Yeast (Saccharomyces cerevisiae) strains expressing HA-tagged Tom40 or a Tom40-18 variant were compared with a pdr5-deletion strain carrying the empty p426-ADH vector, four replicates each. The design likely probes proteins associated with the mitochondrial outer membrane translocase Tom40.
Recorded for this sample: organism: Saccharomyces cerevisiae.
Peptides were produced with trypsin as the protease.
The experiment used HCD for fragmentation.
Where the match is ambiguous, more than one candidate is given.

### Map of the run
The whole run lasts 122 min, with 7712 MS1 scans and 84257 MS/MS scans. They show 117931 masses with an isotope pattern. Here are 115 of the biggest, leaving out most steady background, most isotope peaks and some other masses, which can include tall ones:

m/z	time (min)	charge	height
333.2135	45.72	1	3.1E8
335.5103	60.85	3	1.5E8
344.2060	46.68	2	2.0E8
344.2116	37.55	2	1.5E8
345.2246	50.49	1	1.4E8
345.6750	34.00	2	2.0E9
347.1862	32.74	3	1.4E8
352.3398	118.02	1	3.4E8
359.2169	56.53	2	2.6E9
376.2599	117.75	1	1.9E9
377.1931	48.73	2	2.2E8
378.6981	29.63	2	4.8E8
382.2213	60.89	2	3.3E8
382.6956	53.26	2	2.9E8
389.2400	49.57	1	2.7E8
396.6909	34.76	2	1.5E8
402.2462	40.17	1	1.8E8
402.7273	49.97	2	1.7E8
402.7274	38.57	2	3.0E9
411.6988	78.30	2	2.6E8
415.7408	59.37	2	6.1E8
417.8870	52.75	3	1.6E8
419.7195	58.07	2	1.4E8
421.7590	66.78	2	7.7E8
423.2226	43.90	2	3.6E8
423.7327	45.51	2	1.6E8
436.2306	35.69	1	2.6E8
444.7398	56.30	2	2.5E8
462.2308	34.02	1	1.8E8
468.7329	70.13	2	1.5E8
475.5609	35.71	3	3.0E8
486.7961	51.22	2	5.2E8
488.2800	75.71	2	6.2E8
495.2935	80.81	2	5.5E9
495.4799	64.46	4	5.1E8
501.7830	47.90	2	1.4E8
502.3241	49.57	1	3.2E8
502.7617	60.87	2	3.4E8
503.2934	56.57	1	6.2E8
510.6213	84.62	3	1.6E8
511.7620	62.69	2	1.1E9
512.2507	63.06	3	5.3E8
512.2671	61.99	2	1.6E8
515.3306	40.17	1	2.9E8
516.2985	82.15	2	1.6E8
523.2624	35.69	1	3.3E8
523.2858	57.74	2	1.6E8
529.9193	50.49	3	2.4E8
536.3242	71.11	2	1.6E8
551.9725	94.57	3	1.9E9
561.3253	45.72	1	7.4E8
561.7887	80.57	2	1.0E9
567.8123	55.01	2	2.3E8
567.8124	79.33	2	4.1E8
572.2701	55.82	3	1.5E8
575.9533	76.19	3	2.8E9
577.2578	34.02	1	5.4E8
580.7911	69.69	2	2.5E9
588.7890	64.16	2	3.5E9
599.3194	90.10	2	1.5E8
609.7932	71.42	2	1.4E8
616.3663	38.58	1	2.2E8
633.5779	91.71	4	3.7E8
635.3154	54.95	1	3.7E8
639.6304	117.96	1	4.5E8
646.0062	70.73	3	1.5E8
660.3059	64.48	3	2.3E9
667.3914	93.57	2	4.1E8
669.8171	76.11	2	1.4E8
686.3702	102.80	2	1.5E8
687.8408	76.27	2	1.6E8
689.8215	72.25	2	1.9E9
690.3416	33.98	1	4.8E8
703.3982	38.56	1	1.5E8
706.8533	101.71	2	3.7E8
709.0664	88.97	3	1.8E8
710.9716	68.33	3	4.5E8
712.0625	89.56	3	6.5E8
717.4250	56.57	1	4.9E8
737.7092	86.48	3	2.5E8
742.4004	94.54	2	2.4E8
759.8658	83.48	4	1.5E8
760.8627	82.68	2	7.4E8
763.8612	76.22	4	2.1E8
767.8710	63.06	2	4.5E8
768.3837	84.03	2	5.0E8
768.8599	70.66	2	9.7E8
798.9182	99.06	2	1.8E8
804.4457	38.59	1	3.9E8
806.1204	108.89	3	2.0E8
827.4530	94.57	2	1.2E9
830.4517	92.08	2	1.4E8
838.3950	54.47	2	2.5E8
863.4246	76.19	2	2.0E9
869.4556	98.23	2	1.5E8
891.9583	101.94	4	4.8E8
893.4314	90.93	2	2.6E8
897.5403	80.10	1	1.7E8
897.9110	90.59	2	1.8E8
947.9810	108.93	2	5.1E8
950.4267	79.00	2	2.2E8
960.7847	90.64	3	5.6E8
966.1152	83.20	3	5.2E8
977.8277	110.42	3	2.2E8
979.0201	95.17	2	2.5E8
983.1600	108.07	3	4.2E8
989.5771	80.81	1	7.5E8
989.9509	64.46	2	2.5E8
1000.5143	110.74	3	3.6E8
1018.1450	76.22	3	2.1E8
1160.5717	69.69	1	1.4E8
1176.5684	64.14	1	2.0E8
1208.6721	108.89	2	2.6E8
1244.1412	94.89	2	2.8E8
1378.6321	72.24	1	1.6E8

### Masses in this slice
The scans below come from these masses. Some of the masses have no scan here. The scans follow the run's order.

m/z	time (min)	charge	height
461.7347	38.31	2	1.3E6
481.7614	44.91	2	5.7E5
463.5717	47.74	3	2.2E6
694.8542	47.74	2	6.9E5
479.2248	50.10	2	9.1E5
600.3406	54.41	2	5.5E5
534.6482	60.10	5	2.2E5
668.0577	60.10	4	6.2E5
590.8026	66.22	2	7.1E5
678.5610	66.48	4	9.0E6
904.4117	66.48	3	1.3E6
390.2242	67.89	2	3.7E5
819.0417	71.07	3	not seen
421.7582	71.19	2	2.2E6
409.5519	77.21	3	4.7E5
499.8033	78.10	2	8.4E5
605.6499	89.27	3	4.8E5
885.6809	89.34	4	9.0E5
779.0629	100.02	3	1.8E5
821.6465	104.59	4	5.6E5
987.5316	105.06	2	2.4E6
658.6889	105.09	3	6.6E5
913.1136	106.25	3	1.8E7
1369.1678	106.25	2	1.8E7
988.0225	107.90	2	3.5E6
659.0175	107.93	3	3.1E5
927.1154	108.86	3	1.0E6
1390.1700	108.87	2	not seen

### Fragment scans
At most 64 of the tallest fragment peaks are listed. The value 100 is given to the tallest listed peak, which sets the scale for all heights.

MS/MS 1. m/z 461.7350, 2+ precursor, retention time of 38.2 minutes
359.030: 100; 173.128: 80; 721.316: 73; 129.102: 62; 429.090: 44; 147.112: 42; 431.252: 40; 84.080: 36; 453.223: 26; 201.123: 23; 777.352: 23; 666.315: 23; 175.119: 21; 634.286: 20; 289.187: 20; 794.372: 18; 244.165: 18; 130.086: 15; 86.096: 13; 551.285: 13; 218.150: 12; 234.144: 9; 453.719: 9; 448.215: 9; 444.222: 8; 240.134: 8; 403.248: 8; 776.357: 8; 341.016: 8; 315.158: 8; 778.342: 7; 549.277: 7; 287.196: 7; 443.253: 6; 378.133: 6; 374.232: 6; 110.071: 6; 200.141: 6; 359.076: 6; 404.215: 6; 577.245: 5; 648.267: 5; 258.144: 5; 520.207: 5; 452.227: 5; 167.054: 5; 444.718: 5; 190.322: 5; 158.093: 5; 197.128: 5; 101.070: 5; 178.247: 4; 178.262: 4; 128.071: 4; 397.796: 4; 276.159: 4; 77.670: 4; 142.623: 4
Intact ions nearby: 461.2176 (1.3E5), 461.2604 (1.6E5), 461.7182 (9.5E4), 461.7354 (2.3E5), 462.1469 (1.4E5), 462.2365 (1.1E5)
Assignment: KQDFDAAK
How sure: 99%
Alternative assignments: none close
Fragment matches:
immonium K-NH3: 84.080
immonium Q: 101.070
y1-H2O: 129.102
y1-NH3: 130.086
y1: 147.112
y2-H2O: 200.141
y2-NH3: 201.123
y2: 218.150
b2-NH3: 240.134
y3: 289.187
internal DFD: 378.133
y4: 404.215
prec-NH3 2+: 453.223
y5: 551.285
b5: 634.286
y6: 666.315
b7: 776.357
y7-NH3: 777.352
y7: 794.372

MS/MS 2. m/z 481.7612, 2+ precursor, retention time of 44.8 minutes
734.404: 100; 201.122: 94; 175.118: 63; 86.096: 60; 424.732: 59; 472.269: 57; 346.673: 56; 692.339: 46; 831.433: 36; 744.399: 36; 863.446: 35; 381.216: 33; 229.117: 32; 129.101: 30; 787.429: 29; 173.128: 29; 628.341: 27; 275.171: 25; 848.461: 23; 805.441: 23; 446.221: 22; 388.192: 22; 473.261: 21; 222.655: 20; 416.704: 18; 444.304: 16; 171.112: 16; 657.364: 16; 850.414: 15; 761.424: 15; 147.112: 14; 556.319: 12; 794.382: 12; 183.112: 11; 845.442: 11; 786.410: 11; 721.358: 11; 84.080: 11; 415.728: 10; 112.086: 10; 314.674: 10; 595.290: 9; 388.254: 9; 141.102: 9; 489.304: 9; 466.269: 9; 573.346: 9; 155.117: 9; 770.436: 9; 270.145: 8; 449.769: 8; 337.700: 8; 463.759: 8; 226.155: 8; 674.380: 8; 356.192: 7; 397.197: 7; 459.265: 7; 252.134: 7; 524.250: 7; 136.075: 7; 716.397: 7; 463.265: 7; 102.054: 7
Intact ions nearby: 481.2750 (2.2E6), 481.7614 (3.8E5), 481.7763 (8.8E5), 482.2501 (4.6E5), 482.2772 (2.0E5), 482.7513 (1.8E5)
Assignment: not identified

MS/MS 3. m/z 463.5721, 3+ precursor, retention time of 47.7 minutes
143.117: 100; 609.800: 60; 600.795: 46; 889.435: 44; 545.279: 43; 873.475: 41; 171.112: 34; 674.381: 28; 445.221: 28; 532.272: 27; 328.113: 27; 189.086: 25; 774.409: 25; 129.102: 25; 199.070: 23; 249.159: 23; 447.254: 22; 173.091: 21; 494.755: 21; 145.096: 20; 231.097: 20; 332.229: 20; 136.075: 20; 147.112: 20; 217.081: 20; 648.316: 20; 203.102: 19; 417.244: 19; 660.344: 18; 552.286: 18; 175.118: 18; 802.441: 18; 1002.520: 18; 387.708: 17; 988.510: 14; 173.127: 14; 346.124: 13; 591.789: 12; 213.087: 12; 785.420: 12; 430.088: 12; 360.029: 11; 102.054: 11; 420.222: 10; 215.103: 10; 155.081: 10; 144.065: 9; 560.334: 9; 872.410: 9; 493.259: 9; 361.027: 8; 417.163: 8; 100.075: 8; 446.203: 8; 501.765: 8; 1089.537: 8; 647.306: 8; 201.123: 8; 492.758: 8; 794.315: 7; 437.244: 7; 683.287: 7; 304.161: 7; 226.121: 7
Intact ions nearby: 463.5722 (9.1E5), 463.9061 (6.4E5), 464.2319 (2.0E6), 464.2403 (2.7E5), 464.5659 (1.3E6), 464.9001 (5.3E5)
Assignment: AVDTEAQNIDGKK
How sure: 99%
Alternative assignments: none close
Fragment matches:
immonium E: 102.054
y1-H2O: 129.102
a2: 143.117
y1: 147.112
b2: 171.112
internal DTE-H2O: 328.113
y3: 332.229
internal DTE: 346.124
internal DTEA: 417.163
y8 2+: 437.244
y4: 447.254
y9-H2O 2+: 492.758
y9-H2O 2+ isotope: 493.259
y9 2+: 501.765
y10 2+: 552.286
y5: 560.334
y11-H2O 2+: 600.795
y11 2+: 609.800
y6: 674.381
y7-NH3: 785.420
y7: 802.441
y8: 873.475
y9: 1002.520

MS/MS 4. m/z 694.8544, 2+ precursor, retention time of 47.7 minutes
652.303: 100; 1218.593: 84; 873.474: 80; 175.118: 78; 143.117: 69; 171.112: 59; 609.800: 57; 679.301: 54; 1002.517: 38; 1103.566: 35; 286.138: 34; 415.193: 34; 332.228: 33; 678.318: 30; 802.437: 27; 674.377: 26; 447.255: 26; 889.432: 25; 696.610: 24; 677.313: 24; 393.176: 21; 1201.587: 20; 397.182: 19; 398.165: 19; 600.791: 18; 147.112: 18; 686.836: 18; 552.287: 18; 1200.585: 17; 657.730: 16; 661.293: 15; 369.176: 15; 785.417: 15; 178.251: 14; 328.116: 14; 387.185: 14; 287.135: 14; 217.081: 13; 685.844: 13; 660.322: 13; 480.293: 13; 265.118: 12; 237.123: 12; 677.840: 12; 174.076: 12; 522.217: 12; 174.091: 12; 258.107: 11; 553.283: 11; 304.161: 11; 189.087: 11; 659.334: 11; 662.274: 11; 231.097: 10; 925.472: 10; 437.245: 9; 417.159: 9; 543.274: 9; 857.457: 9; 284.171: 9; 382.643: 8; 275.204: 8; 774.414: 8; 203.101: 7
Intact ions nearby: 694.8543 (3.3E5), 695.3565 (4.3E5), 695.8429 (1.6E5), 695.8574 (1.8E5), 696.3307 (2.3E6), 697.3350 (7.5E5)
The same neutral mass as scan 3, at another charge and at about the same time. Shared peaks include scan 3's y4, y6, y7, y8, y8 2+, y9, y10 2+ and y11 2+.
Assignment: AVDTEAQNIDGKK
How sure: 99%
Alternative assignments: none close
Fragment matches:
a2: 143.117
y1: 147.112
b2: 171.112
internal DT-CO: 189.087
internal TE-CO: 203.101
internal DT: 217.081
internal TE: 231.097
y2: 275.204
b3: 286.138
y3: 332.228
b4-H2O: 369.176
b4: 387.185
internal DTEA: 417.159
y8 2+: 437.245
y4: 447.255
y10-H2O 2+: 543.274
y10 2+: 552.287
y11-H2O 2+: 600.791
y11 2+: 609.800
y12 2+: 659.334
y6: 674.377
prec-H2O 2+: 685.844
y7-NH3: 785.417
y7: 802.437
y8: 873.474
y9: 1002.517
y10: 1103.566
y11-H2O: 1200.585
y11-H2O isotope: 1201.587
y11: 1218.593

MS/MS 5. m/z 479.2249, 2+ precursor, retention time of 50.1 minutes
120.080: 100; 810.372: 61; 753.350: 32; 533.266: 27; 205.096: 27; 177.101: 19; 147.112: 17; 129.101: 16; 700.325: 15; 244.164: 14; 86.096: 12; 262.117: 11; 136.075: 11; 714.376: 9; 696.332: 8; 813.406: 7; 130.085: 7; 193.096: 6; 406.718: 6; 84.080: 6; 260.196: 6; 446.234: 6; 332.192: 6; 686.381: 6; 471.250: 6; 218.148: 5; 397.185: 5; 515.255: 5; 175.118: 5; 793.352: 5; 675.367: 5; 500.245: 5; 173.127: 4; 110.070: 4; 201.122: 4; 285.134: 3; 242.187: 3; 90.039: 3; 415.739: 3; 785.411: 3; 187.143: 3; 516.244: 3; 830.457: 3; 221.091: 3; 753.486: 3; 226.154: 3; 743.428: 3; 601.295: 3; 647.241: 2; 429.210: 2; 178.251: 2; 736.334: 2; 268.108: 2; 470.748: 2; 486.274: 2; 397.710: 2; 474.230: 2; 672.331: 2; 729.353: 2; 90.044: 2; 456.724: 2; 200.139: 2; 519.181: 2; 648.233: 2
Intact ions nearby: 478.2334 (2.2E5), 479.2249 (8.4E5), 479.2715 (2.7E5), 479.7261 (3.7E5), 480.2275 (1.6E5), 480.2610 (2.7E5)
Assignment: FGGYSNNAK
How sure: 99%
Alternative assignments: none close
Fragment matches:
immonium K-NH3: 84.080
immonium F: 120.080
y1-H2O: 129.101
y1-NH3: 130.085
immonium Y: 136.075
y1: 147.112
a2: 177.101
internal GY-CO: 193.096
y2-H2O: 200.139
y2-NH3: 201.122
b2: 205.096
y2: 218.148
internal GY: 221.091
b3: 262.117
y3: 332.192
y4-NH3: 429.210
y4: 446.234
y5-H2O: 515.255
y5-NH3: 516.244
y5: 533.266
y6: 696.332
y7: 753.350
y8-NH3: 793.352
y8: 810.372

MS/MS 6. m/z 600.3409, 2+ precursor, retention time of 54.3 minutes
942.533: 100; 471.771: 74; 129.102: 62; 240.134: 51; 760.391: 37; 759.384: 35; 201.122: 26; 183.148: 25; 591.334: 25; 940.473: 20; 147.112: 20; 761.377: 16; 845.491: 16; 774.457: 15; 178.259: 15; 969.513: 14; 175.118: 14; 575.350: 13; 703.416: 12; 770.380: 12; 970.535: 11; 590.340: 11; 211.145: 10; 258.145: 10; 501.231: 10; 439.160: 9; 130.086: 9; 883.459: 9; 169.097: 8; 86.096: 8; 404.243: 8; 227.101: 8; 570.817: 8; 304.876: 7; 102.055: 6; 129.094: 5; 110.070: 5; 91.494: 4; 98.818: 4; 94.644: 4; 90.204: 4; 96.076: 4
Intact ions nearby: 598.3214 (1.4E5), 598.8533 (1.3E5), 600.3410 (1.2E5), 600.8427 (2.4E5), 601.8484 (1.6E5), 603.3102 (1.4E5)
Assignment: EKPAAQSSLLR
How sure: 98%
Alternative assignments: none close
Fragment matches:
immonium L/I: 86.096
a1: 102.055
internal PA: 169.097
y1: 175.118
internal SL: 201.122
b2-H2O: 240.134
b2: 258.145
y9 2+: 471.771
y5: 575.350
prec-H2O 2+: 591.334
y6: 703.416
y7: 774.457
y8: 845.491
y9: 942.533

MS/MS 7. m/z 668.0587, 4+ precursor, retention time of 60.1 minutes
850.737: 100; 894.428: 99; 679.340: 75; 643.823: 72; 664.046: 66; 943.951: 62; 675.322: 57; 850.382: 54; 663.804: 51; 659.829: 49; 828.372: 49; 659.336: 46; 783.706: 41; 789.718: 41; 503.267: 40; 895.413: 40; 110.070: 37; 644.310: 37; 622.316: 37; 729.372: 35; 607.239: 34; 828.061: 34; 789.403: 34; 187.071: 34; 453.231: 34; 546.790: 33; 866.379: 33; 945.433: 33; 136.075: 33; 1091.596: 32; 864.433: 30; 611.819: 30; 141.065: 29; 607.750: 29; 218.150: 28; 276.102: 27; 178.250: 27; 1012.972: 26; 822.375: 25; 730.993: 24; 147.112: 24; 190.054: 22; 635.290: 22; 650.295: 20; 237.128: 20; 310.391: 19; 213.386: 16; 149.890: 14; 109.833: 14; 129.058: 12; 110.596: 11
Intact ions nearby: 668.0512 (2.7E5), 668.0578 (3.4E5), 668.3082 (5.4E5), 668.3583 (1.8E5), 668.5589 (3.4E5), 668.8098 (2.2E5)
Assignment: C[+71.0371]EENVHVSEDVAGSHGSFTNARPR
How sure: 90%
Alternative assignments: none close
Fragment matches:
immonium H: 110.070
a2: 276.102
y13 3+: 453.231
y9 2+: 503.267
b10 2+: 607.239
y12 2+: 643.823
prec-NH3 4+: 663.804
y19 3+: 675.322
y13 2+: 679.340
y17 2+: 894.428
y18 2+: 943.951

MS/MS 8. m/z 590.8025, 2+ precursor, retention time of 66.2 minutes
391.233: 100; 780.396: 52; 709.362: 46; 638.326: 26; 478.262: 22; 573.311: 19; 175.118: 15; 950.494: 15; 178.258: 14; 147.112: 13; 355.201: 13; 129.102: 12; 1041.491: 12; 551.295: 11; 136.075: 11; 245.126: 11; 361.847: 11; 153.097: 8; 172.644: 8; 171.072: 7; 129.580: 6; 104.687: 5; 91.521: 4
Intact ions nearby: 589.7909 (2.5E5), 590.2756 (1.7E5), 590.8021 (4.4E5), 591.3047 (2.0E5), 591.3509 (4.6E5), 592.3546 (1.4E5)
Assignment: ETGLAASYNVR
How sure: 99%
Alternative assignments: none close
Fragment matches:
immonium Y: 136.075
y1: 175.118
y4: 551.295
y5: 638.326
y6: 709.362
y7: 780.396
y9: 950.494

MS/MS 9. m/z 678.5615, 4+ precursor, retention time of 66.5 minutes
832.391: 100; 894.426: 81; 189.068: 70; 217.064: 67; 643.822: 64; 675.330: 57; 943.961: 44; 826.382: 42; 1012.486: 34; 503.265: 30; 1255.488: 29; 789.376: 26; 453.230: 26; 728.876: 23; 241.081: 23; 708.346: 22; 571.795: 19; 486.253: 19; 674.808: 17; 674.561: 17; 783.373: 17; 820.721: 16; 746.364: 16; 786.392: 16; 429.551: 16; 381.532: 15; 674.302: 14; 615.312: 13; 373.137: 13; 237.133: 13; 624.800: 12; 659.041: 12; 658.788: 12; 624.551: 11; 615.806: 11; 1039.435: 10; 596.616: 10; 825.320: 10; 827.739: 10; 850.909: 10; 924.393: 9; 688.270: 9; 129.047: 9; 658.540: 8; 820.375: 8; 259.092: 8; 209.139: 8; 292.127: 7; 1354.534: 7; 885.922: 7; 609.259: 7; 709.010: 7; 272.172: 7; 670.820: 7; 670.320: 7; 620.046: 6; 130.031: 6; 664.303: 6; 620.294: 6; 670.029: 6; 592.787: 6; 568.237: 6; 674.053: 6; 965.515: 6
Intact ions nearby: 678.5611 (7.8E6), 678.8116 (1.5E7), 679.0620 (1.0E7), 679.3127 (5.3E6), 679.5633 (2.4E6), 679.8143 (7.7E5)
Against scan 7, the neutral mass is about 42.01 Da heavier. Recurring here: that scan's y9 2+, y12 2+, y13 3+, y17 2+, y18 2+ and y19 3+.
Assignment: [+42.0106]-C[+71.0371]EENVHVSEDVAGSHGSFTNARPR
How sure: 90%
Alternative assignments: none close
Fragment matches:
a1: 189.068
internal VH-CO: 209.139
b1: 217.064
internal VH: 237.133
internal EE-H2O: 241.081
internal EE: 259.092
y2: 272.172
internal GSF: 292.127
internal EEN: 373.137
y10 3+: 381.532
y12 3+: 429.551
y13 3+: 453.230
y14 3+: 486.253
y9 2+: 503.265
y10 2+: 571.795
y17 3+: 596.616
y11 2+: 615.312
y23 4+: 624.551
y23 4+ isotope: 624.800
y12 2+: 643.822
y13-NH3 2+: 670.820
prec-H2O 4+: 674.053
prec-NH3 4+: 674.302
y19 3+: 675.330
b5: 688.270
y20 3+: 708.346
y14 2+: 728.876
y21 3+: 746.364
y15 2+: 786.392
y22 3+: 789.376
b6: 825.320
y23 3+: 832.391
y16 2+: 850.909
y17-NH3 2+: 885.922
y17 2+: 894.426
b7: 924.393
y18 2+: 943.961
y19 2+: 1012.486
b10: 1255.488

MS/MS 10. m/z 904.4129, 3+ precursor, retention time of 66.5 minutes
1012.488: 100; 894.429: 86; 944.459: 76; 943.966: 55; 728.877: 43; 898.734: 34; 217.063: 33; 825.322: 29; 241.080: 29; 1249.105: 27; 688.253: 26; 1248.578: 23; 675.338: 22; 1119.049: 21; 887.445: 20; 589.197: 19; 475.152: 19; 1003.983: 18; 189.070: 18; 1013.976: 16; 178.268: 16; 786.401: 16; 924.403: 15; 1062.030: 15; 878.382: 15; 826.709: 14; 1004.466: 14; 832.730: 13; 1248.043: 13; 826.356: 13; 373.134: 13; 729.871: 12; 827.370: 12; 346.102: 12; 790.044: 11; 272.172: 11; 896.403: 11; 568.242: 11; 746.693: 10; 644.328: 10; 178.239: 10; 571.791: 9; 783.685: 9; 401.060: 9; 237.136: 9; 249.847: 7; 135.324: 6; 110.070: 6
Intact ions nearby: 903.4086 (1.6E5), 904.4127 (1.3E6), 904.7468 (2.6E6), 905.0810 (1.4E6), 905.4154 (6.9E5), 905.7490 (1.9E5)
The same neutral mass as scan 9, in a different charge state and at about the same time. Shared peaks include scan 9's b7, y2, y10 2+, y14 2+, y15 2+, y17 2+, y18 2+ and y19 2+.
Assignment: [+42.0106]-C[+71.0371]EENVHVSEDVAGSHGSFTNARPR
How sure: 90%
Alternative assignments: none close
Fragment matches:
immonium H: 110.070
a1: 189.070
b1: 217.063
internal VH: 237.136
y2: 272.172
b2: 346.102
internal EEN: 373.134
b3: 475.152
y10 2+: 571.791
b4: 589.197
b5: 688.253
y14 2+: 728.877
y15 2+: 786.401
b6: 825.322
y17 2+: 894.429
a7: 896.403
prec-NH3 3+: 898.734
b7: 924.403
y18 2+: 943.966
y18 2+ isotope: 944.459
y19-NH3 2+: 1003.983
y19 2+: 1012.488
y20 2+: 1062.030
y21 2+: 1119.049

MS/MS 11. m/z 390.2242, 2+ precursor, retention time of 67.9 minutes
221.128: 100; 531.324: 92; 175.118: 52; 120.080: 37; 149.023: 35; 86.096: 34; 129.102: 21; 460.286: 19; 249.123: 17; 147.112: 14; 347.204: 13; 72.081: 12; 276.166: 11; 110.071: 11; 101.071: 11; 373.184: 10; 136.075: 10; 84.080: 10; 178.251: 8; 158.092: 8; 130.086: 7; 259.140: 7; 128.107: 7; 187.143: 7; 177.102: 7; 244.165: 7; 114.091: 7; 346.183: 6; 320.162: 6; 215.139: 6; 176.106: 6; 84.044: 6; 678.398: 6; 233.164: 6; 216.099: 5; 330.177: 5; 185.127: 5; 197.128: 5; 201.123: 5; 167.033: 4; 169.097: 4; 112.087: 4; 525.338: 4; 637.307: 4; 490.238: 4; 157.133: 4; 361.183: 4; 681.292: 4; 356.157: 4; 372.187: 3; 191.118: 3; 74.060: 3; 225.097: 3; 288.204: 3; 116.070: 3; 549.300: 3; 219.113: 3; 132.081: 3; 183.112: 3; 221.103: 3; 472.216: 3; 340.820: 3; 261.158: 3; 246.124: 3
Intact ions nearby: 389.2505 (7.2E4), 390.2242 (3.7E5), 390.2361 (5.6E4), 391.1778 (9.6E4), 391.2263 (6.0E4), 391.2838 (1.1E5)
Assignment: TFALATR
How sure: 99%
Alternative assignments: none close
Fragment matches:
a1: 74.060
immonium L/I: 86.096
immonium R-NH3: 112.087
immonium F: 120.080
internal AL-CO: 157.133
y1-NH3: 158.092
y1: 175.118
internal AL: 185.127
internal FA-CO: 191.118
internal FA: 219.113
a2: 221.128
b2: 249.123
y2-NH3: 259.140
y2: 276.166
b3: 320.162
y3-NH3: 330.177
y3: 347.204
y4: 460.286
y5: 531.324
y6: 678.398

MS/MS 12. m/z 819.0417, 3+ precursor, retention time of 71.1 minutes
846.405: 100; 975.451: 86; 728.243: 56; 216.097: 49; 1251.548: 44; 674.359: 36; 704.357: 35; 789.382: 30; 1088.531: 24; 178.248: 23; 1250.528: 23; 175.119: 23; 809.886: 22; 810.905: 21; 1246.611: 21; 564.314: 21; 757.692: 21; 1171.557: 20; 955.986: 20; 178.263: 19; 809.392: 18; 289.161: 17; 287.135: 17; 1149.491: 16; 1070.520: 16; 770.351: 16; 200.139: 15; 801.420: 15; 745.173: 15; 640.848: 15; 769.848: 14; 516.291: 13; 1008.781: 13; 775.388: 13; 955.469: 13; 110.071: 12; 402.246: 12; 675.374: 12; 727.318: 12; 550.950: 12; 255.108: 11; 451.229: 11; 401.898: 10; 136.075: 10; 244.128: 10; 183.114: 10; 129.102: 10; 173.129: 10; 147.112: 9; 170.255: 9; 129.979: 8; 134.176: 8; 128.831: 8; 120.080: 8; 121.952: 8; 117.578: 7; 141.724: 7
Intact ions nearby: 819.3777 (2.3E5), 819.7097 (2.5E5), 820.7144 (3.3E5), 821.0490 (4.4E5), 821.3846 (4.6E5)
Assignment: SQANSFSNASNTGTLEGDSANLNR
How sure: 99%
Alternative assignments: none close
Fragment matches:
immonium F: 120.080
y1: 175.119
b2: 216.097
b3: 287.135
y2: 289.161
y3: 402.246
y4: 516.291
y6: 674.359
y7: 789.382
y8: 846.405
y9: 975.451
y10-H2O: 1070.520
y10: 1088.531
y11-H2O: 1171.557
y12: 1246.611

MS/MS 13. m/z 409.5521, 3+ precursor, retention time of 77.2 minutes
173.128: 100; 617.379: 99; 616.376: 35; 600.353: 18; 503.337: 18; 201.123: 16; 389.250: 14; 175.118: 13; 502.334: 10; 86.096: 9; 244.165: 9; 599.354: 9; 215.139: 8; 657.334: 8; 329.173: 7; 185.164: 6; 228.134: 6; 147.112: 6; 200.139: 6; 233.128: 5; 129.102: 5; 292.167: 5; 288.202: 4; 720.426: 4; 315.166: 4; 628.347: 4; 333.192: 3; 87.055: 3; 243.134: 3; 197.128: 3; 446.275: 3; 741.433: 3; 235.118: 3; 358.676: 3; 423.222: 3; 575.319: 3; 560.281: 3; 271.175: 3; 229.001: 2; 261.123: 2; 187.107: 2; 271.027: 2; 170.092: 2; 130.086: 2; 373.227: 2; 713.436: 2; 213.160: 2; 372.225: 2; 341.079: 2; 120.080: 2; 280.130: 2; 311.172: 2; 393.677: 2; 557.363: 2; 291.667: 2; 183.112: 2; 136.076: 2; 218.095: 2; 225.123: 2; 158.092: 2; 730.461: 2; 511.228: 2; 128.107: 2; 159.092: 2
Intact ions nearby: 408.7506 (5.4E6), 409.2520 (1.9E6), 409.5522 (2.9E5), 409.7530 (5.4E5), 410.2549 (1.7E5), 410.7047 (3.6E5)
Assignment: VLELDPHFEK
How sure: 90%
Alternative assignments: none close
Fragment matches:
immonium L/I: 86.096
immonium F: 120.080
y1-H2O: 129.102
y1-NH3: 130.086
y1: 147.112
a2: 185.164
b2: 213.160
y5 2+: 329.173
y3: 423.222
y4: 560.281
y5: 657.334

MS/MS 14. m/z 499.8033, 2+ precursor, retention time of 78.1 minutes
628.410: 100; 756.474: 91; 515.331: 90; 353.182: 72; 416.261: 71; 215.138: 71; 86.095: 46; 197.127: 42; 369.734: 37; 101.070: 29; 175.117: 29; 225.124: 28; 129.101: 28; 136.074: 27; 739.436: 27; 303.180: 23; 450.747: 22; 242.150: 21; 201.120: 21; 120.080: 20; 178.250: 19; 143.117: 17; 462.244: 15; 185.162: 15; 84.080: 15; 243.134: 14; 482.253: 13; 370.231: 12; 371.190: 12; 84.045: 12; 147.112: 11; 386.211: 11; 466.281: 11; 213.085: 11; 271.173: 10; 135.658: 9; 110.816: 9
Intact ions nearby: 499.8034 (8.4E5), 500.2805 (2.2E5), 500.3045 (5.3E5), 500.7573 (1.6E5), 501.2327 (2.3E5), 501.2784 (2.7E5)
Assignment: EIQLVIQR
How sure: 99%
Alternative assignments: none close
Fragment matches:
immonium E-H2O: 84.045
immonium L/I: 86.095
immonium Q: 101.070
y1: 175.117
a2: 215.138
b2-H2O: 225.124
internal IQ: 242.150
b2: 243.134
y2: 303.180
b3-H2O: 353.182
y6-NH3 2+: 370.231
b3: 371.190
y3: 416.261
y4: 515.331
y5: 628.410
y6-NH3: 739.436
y6: 756.474

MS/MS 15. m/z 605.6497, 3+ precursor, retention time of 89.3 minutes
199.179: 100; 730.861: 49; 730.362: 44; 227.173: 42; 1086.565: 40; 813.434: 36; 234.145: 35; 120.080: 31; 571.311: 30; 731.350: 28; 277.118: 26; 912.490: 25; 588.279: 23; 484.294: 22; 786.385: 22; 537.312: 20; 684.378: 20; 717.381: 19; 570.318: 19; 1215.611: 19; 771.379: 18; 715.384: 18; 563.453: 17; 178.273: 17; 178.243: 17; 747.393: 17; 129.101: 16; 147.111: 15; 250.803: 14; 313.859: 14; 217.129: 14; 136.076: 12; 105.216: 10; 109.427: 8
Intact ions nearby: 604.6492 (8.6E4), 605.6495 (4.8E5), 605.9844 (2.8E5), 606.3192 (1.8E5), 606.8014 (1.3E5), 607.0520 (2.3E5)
Assignment: IIEPFEC[+71.0371]VEISHISK
How sure: 90%
Alternative assignments: none close
Fragment matches:
immonium F: 120.080
y1-H2O: 129.101
y1: 147.111
a2: 199.179
b2: 227.173
y2: 234.145
internal FE: 277.118
y4: 484.294
y5: 571.311
y12 2+: 730.362
y12 2+ isotope: 730.861
y13-NH3 2+: 786.385
y7: 813.434
y9: 1086.565
y10: 1215.611

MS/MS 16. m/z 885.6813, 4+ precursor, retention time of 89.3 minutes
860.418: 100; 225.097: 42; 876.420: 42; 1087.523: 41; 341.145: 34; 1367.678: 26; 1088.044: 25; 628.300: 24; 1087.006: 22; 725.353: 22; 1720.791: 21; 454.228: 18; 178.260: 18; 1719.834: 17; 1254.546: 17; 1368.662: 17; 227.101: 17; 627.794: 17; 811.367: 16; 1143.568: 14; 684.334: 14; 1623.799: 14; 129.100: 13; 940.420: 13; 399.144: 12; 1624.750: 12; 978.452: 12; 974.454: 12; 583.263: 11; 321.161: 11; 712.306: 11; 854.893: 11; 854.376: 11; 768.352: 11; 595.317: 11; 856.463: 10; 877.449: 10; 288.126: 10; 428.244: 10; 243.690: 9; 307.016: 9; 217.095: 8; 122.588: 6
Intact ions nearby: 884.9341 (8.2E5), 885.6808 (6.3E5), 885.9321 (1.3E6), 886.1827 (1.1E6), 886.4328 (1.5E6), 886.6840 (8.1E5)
Assignment: SHC[+71.0371]IAEVEKDAIPENLPPLTADFAEDKDVC[+71.0371]K
How sure: 90%
Alternative assignments: none close
Fragment matches:
b2: 225.097
internal PE: 227.101
y2: 321.161
internal PEN: 341.145
b3: 399.144
internal IPEN: 454.228
b5: 583.263
b11 2+: 627.794
b11 2+ isotope: 628.300
b12 2+: 684.334
b6: 712.306
b7: 811.367
y15 2+: 860.418
b8: 940.420
y8: 978.452
y19 2+: 1087.006
y20 2+: 1143.568
b12: 1367.678
y15: 1719.834

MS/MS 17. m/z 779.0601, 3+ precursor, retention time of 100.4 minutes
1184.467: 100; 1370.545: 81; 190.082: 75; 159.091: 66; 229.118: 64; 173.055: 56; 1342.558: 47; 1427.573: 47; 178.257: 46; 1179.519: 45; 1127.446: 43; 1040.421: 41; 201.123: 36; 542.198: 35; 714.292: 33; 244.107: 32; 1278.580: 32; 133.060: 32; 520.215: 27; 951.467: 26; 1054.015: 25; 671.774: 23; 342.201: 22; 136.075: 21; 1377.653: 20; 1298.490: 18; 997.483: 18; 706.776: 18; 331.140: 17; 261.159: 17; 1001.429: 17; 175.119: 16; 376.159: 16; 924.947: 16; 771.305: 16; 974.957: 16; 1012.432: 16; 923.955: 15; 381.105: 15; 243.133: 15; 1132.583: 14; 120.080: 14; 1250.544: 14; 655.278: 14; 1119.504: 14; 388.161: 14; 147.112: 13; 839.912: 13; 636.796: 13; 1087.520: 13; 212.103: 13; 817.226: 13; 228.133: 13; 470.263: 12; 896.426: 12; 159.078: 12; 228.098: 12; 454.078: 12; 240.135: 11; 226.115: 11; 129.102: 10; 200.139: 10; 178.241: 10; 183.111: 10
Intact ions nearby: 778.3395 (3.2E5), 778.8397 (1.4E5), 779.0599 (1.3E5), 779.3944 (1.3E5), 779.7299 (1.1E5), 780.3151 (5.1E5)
Assignment: VELFVQEIVVSEEDSEKNNK
How sure: 90%
Alternative assignments: none close
Fragment matches:
immonium F: 120.080
y1-H2O: 129.102
y1: 147.112
a2: 201.123
b2: 229.118
y2: 261.159
b3: 342.201
y16 2+: 923.955
y17 2+: 997.483
y18 2+: 1054.015
y10: 1179.519
y11: 1278.580
y12: 1377.653

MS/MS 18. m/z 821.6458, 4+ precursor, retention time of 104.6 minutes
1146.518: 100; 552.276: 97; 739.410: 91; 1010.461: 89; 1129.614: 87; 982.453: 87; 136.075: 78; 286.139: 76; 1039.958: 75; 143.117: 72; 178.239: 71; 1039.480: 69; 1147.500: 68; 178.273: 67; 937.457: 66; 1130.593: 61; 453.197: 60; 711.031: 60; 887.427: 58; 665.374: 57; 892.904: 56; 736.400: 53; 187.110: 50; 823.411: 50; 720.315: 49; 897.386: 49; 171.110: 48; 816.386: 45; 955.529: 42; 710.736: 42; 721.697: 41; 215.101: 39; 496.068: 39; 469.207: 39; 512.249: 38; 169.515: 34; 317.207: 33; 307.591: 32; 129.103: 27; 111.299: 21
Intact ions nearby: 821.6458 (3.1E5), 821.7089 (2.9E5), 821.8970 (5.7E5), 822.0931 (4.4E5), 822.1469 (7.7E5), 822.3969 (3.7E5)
Assignment: HAPM[Oxidation]ISDEIYNIVM[Oxidation]ENKDTLNSAIVYDR
How sure: 90%
Alternative assignments: none close
Fragment matches:
immonium Y: 136.075
b4: 453.197
y4: 552.276
y5: 665.374
y6: 736.400
b8: 897.386
y8: 937.457
b9: 1010.461

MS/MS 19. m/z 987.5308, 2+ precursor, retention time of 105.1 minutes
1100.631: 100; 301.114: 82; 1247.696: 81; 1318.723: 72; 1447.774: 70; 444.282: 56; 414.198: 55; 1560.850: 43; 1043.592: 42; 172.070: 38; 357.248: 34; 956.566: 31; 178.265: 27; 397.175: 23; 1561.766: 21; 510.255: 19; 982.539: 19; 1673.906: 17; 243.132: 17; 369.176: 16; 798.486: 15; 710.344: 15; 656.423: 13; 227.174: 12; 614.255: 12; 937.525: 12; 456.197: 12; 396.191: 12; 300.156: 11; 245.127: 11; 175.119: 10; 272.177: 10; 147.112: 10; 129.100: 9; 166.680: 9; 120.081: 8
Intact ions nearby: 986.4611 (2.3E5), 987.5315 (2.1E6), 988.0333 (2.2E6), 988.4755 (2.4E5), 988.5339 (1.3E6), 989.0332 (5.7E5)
Assignment: NGELLEAFGSGTAAIVSPIK
How sure: 99%
Alternative assignments: none close
Fragment matches:
immonium F: 120.081
y1: 147.112
b2: 172.070
internal LL: 227.174
internal EL: 243.132
internal GEL: 300.156
b3: 301.114
y3: 357.248
b4-H2O: 396.191
b4-NH3: 397.175
b4: 414.198
y4: 444.282
b5-NH3: 510.255
y6: 656.423
b7-NH3: 710.344
y10: 956.566
y11: 1043.592
y12: 1100.631
y13: 1247.696
y14: 1318.723
y15: 1447.774
y16: 1560.850

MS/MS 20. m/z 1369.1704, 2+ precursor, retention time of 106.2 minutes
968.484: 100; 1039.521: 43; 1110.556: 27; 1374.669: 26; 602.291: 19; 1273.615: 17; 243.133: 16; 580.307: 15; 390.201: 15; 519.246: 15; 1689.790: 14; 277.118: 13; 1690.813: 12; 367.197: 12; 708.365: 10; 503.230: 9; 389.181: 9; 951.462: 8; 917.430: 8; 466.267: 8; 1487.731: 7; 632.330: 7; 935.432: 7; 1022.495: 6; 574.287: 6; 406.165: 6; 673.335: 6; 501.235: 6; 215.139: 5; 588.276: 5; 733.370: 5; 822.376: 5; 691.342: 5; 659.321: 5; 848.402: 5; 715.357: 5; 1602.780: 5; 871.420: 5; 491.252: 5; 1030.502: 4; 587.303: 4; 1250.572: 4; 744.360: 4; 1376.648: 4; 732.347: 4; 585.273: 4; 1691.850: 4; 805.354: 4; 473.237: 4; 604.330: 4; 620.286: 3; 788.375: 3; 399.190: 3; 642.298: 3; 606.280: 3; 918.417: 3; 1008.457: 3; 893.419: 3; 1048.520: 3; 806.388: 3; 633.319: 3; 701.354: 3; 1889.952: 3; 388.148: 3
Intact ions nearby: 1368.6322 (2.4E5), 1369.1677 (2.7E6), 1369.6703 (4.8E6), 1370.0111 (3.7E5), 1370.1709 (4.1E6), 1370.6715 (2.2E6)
Assignment: LEFELTDSLSDITYAAPYQNVGYK
How sure: 99%
Alternative assignments: none close
Fragment matches:
a2: 215.139
b2: 243.133
internal EF: 277.118
y3: 367.197
internal PYQ: 389.181
b3: 390.201
y4: 466.267
a4: 491.252
b4-H2O: 501.235
b4: 519.246
y5: 580.307
internal PYQNV: 602.291
a5: 604.330
b5: 632.330
y6-NH3: 691.342
y6: 708.365
b6-H2O: 715.357
b6: 733.370
b7: 848.402
y7: 871.420
b8-H2O: 917.430
b8: 935.432
y8-NH3: 951.462
y8: 968.484
y9-NH3: 1022.495
b9-H2O: 1030.502
y9: 1039.521
b9: 1048.520
y10: 1110.556
b11: 1250.572
y11: 1273.615
y12: 1374.669
y13: 1487.731
y14: 1602.780
y15: 1689.790

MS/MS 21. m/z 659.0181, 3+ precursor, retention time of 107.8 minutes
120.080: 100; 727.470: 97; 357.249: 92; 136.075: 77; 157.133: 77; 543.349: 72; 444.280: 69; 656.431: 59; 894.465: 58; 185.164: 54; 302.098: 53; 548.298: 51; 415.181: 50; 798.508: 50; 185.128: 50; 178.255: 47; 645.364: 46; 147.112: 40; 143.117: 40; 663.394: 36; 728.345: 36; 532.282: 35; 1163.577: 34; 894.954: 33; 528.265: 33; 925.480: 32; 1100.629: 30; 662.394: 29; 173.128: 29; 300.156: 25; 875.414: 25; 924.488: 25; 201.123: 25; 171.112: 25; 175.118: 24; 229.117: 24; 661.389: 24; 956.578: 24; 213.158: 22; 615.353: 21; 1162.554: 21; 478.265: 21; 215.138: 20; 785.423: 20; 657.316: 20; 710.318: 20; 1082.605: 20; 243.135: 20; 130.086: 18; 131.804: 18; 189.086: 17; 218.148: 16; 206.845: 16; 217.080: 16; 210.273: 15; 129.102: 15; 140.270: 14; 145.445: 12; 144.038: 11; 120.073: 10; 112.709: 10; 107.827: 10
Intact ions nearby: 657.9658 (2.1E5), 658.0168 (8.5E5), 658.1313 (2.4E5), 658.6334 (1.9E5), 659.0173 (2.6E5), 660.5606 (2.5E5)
Relative to scan 19, this peptide measures about 0.99 Da heavier. Recurring here: that scan's y1, y3, y4, y6, y10 and y12. Shifted by that mass: that scan's b3 to 302.098, b4 to 415.181.
Assignment: N[Deamidated]GELLEAFGSGTAAIVSPIK
How sure: 98%
Alternative assignments: none close
Fragment matches:
immonium F: 120.080
y1-H2O: 129.102
y1-NH3: 130.086
y1: 147.112
internal AI-CO: 157.133
internal AI: 185.128
internal IV-CO: 185.164
internal IV: 213.158
internal EL-CO: 215.138
internal EL: 243.135
internal GEL: 300.156
b3: 302.098
y3: 357.249
b4: 415.181
y4: 444.280
b5: 528.265
y5: 543.349
y13-H2O 2+: 615.353
y6: 656.431
y7: 727.470
b7: 728.345
y8: 798.508
b8: 875.414
y10: 956.578
y12: 1100.629

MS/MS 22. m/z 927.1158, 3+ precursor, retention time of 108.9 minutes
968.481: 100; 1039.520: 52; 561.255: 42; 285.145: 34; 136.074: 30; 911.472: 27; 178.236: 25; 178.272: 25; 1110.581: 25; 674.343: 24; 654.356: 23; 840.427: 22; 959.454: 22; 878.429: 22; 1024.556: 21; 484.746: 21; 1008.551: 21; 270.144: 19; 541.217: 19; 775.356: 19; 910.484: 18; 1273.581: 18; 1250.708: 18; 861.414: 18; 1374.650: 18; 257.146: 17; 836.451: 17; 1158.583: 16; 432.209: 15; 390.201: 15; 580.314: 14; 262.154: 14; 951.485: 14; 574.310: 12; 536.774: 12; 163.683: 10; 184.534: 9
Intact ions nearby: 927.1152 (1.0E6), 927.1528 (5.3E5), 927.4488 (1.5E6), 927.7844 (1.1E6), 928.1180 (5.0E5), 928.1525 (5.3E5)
Assignment: [Acetyl]-LEFELTDSLSDITYAAPYQNVGYK
How sure: 40%
Alternative assignments: something unlisted (60%)
Fragment matches:
immonium Y: 136.074
a2: 257.146
b2: 285.145
internal FEL: 390.201
b3: 432.209
y8 2+: 484.746
b4: 561.255
y5: 580.314
b5: 674.343
y8: 968.481
y9: 1039.520

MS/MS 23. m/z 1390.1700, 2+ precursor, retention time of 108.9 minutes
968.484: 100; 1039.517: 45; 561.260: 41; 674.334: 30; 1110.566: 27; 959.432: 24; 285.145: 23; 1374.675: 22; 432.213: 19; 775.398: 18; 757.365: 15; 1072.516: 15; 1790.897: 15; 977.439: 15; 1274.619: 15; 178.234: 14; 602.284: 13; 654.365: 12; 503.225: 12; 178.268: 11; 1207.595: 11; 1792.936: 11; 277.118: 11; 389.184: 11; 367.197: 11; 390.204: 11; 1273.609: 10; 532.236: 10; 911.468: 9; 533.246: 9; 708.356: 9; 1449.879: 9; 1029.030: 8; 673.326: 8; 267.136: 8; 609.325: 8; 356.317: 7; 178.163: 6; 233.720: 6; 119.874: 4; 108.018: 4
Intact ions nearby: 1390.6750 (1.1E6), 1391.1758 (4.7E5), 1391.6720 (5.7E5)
Compared with scan 20, the neutral mass is about 42.00 Da heavier. Recurring here: that scan's y3, y6, y8, y9, y10, y11 and y12. Moved by the same mass: scan 20's b5 to 674.334, b8 to 977.439.
Assignment: [Acetyl]-LEFELTDSLSDITYAAPYQNVGYK
How sure: 90%
Alternative assignments: none close
Fragment matches:
b2-H2O: 267.136
internal EF: 277.118
b2: 285.145
y3: 367.197
internal PYQ: 389.184
internal FEL: 390.204
b3: 432.213
internal PYQN: 503.225
b4: 561.260
b5: 674.334
y6: 708.356
b6-H2O: 757.365
b6: 775.398
b8-H2O: 959.432
y8: 968.484
b8: 977.439
y9: 1039.517
b9-H2O: 1072.516
y10: 1110.566
y11: 1273.609
y11 isotope: 1274.619
y12: 1374.675

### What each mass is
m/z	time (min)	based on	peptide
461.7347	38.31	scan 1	KQDFDAAK
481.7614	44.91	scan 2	not assigned
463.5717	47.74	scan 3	AVDTEAQNIDGKK
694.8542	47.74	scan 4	AVDTEAQNIDGKK
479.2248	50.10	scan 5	FGGYSNNAK
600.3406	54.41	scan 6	EKPAAQSSLLR
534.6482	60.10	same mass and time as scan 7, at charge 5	C[+71.0371]EENVHVSEDVAGSHGSFTNARPR
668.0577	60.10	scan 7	C[+71.0371]EENVHVSEDVAGSHGSFTNARPR
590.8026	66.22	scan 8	ETGLAASYNVR
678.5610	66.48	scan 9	[+42.0106]-C[+71.0371]EENVHVSEDVAGSHGSFTNARPR
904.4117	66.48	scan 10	[+42.0106]-C[+71.0371]EENVHVSEDVAGSHGSFTNARPR
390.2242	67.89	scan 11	TFALATR
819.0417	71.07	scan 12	SQANSFSNASNTGTLEGDSANLNR
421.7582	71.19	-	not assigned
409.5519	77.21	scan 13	VLELDPHFEK
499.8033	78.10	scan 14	EIQLVIQR
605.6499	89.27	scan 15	IIEPFEC[+71.0371]VEISHISK
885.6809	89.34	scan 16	SHC[+71.0371]IAEVEKDAIPENLPPLTADFAEDKDVC[+71.0371]K
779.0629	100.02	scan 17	VELFVQEIVVSEEDSEKNNK
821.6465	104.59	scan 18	HAPM[Oxidation]ISDEIYNIVM[Oxidation]ENKDTLNSAIVYDR
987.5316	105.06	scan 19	NGELLEAFGSGTAAIVSPIK
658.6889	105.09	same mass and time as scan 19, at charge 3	NGELLEAFGSGTAAIVSPIK
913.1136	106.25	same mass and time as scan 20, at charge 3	LEFELTDSLSDITYAAPYQNVGYK
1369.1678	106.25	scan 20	LEFELTDSLSDITYAAPYQNVGYK
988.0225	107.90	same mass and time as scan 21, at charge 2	N[Deamidated]GELLEAFGSGTAAIVSPIK
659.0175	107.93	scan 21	N[Deamidated]GELLEAFGSGTAAIVSPIK
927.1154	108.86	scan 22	[Acetyl]-LEFELTDSLSDITYAAPYQNVGYK (only a guess)
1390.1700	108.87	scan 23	[Acetyl]-LEFELTDSLSDITYAAPYQNVGYK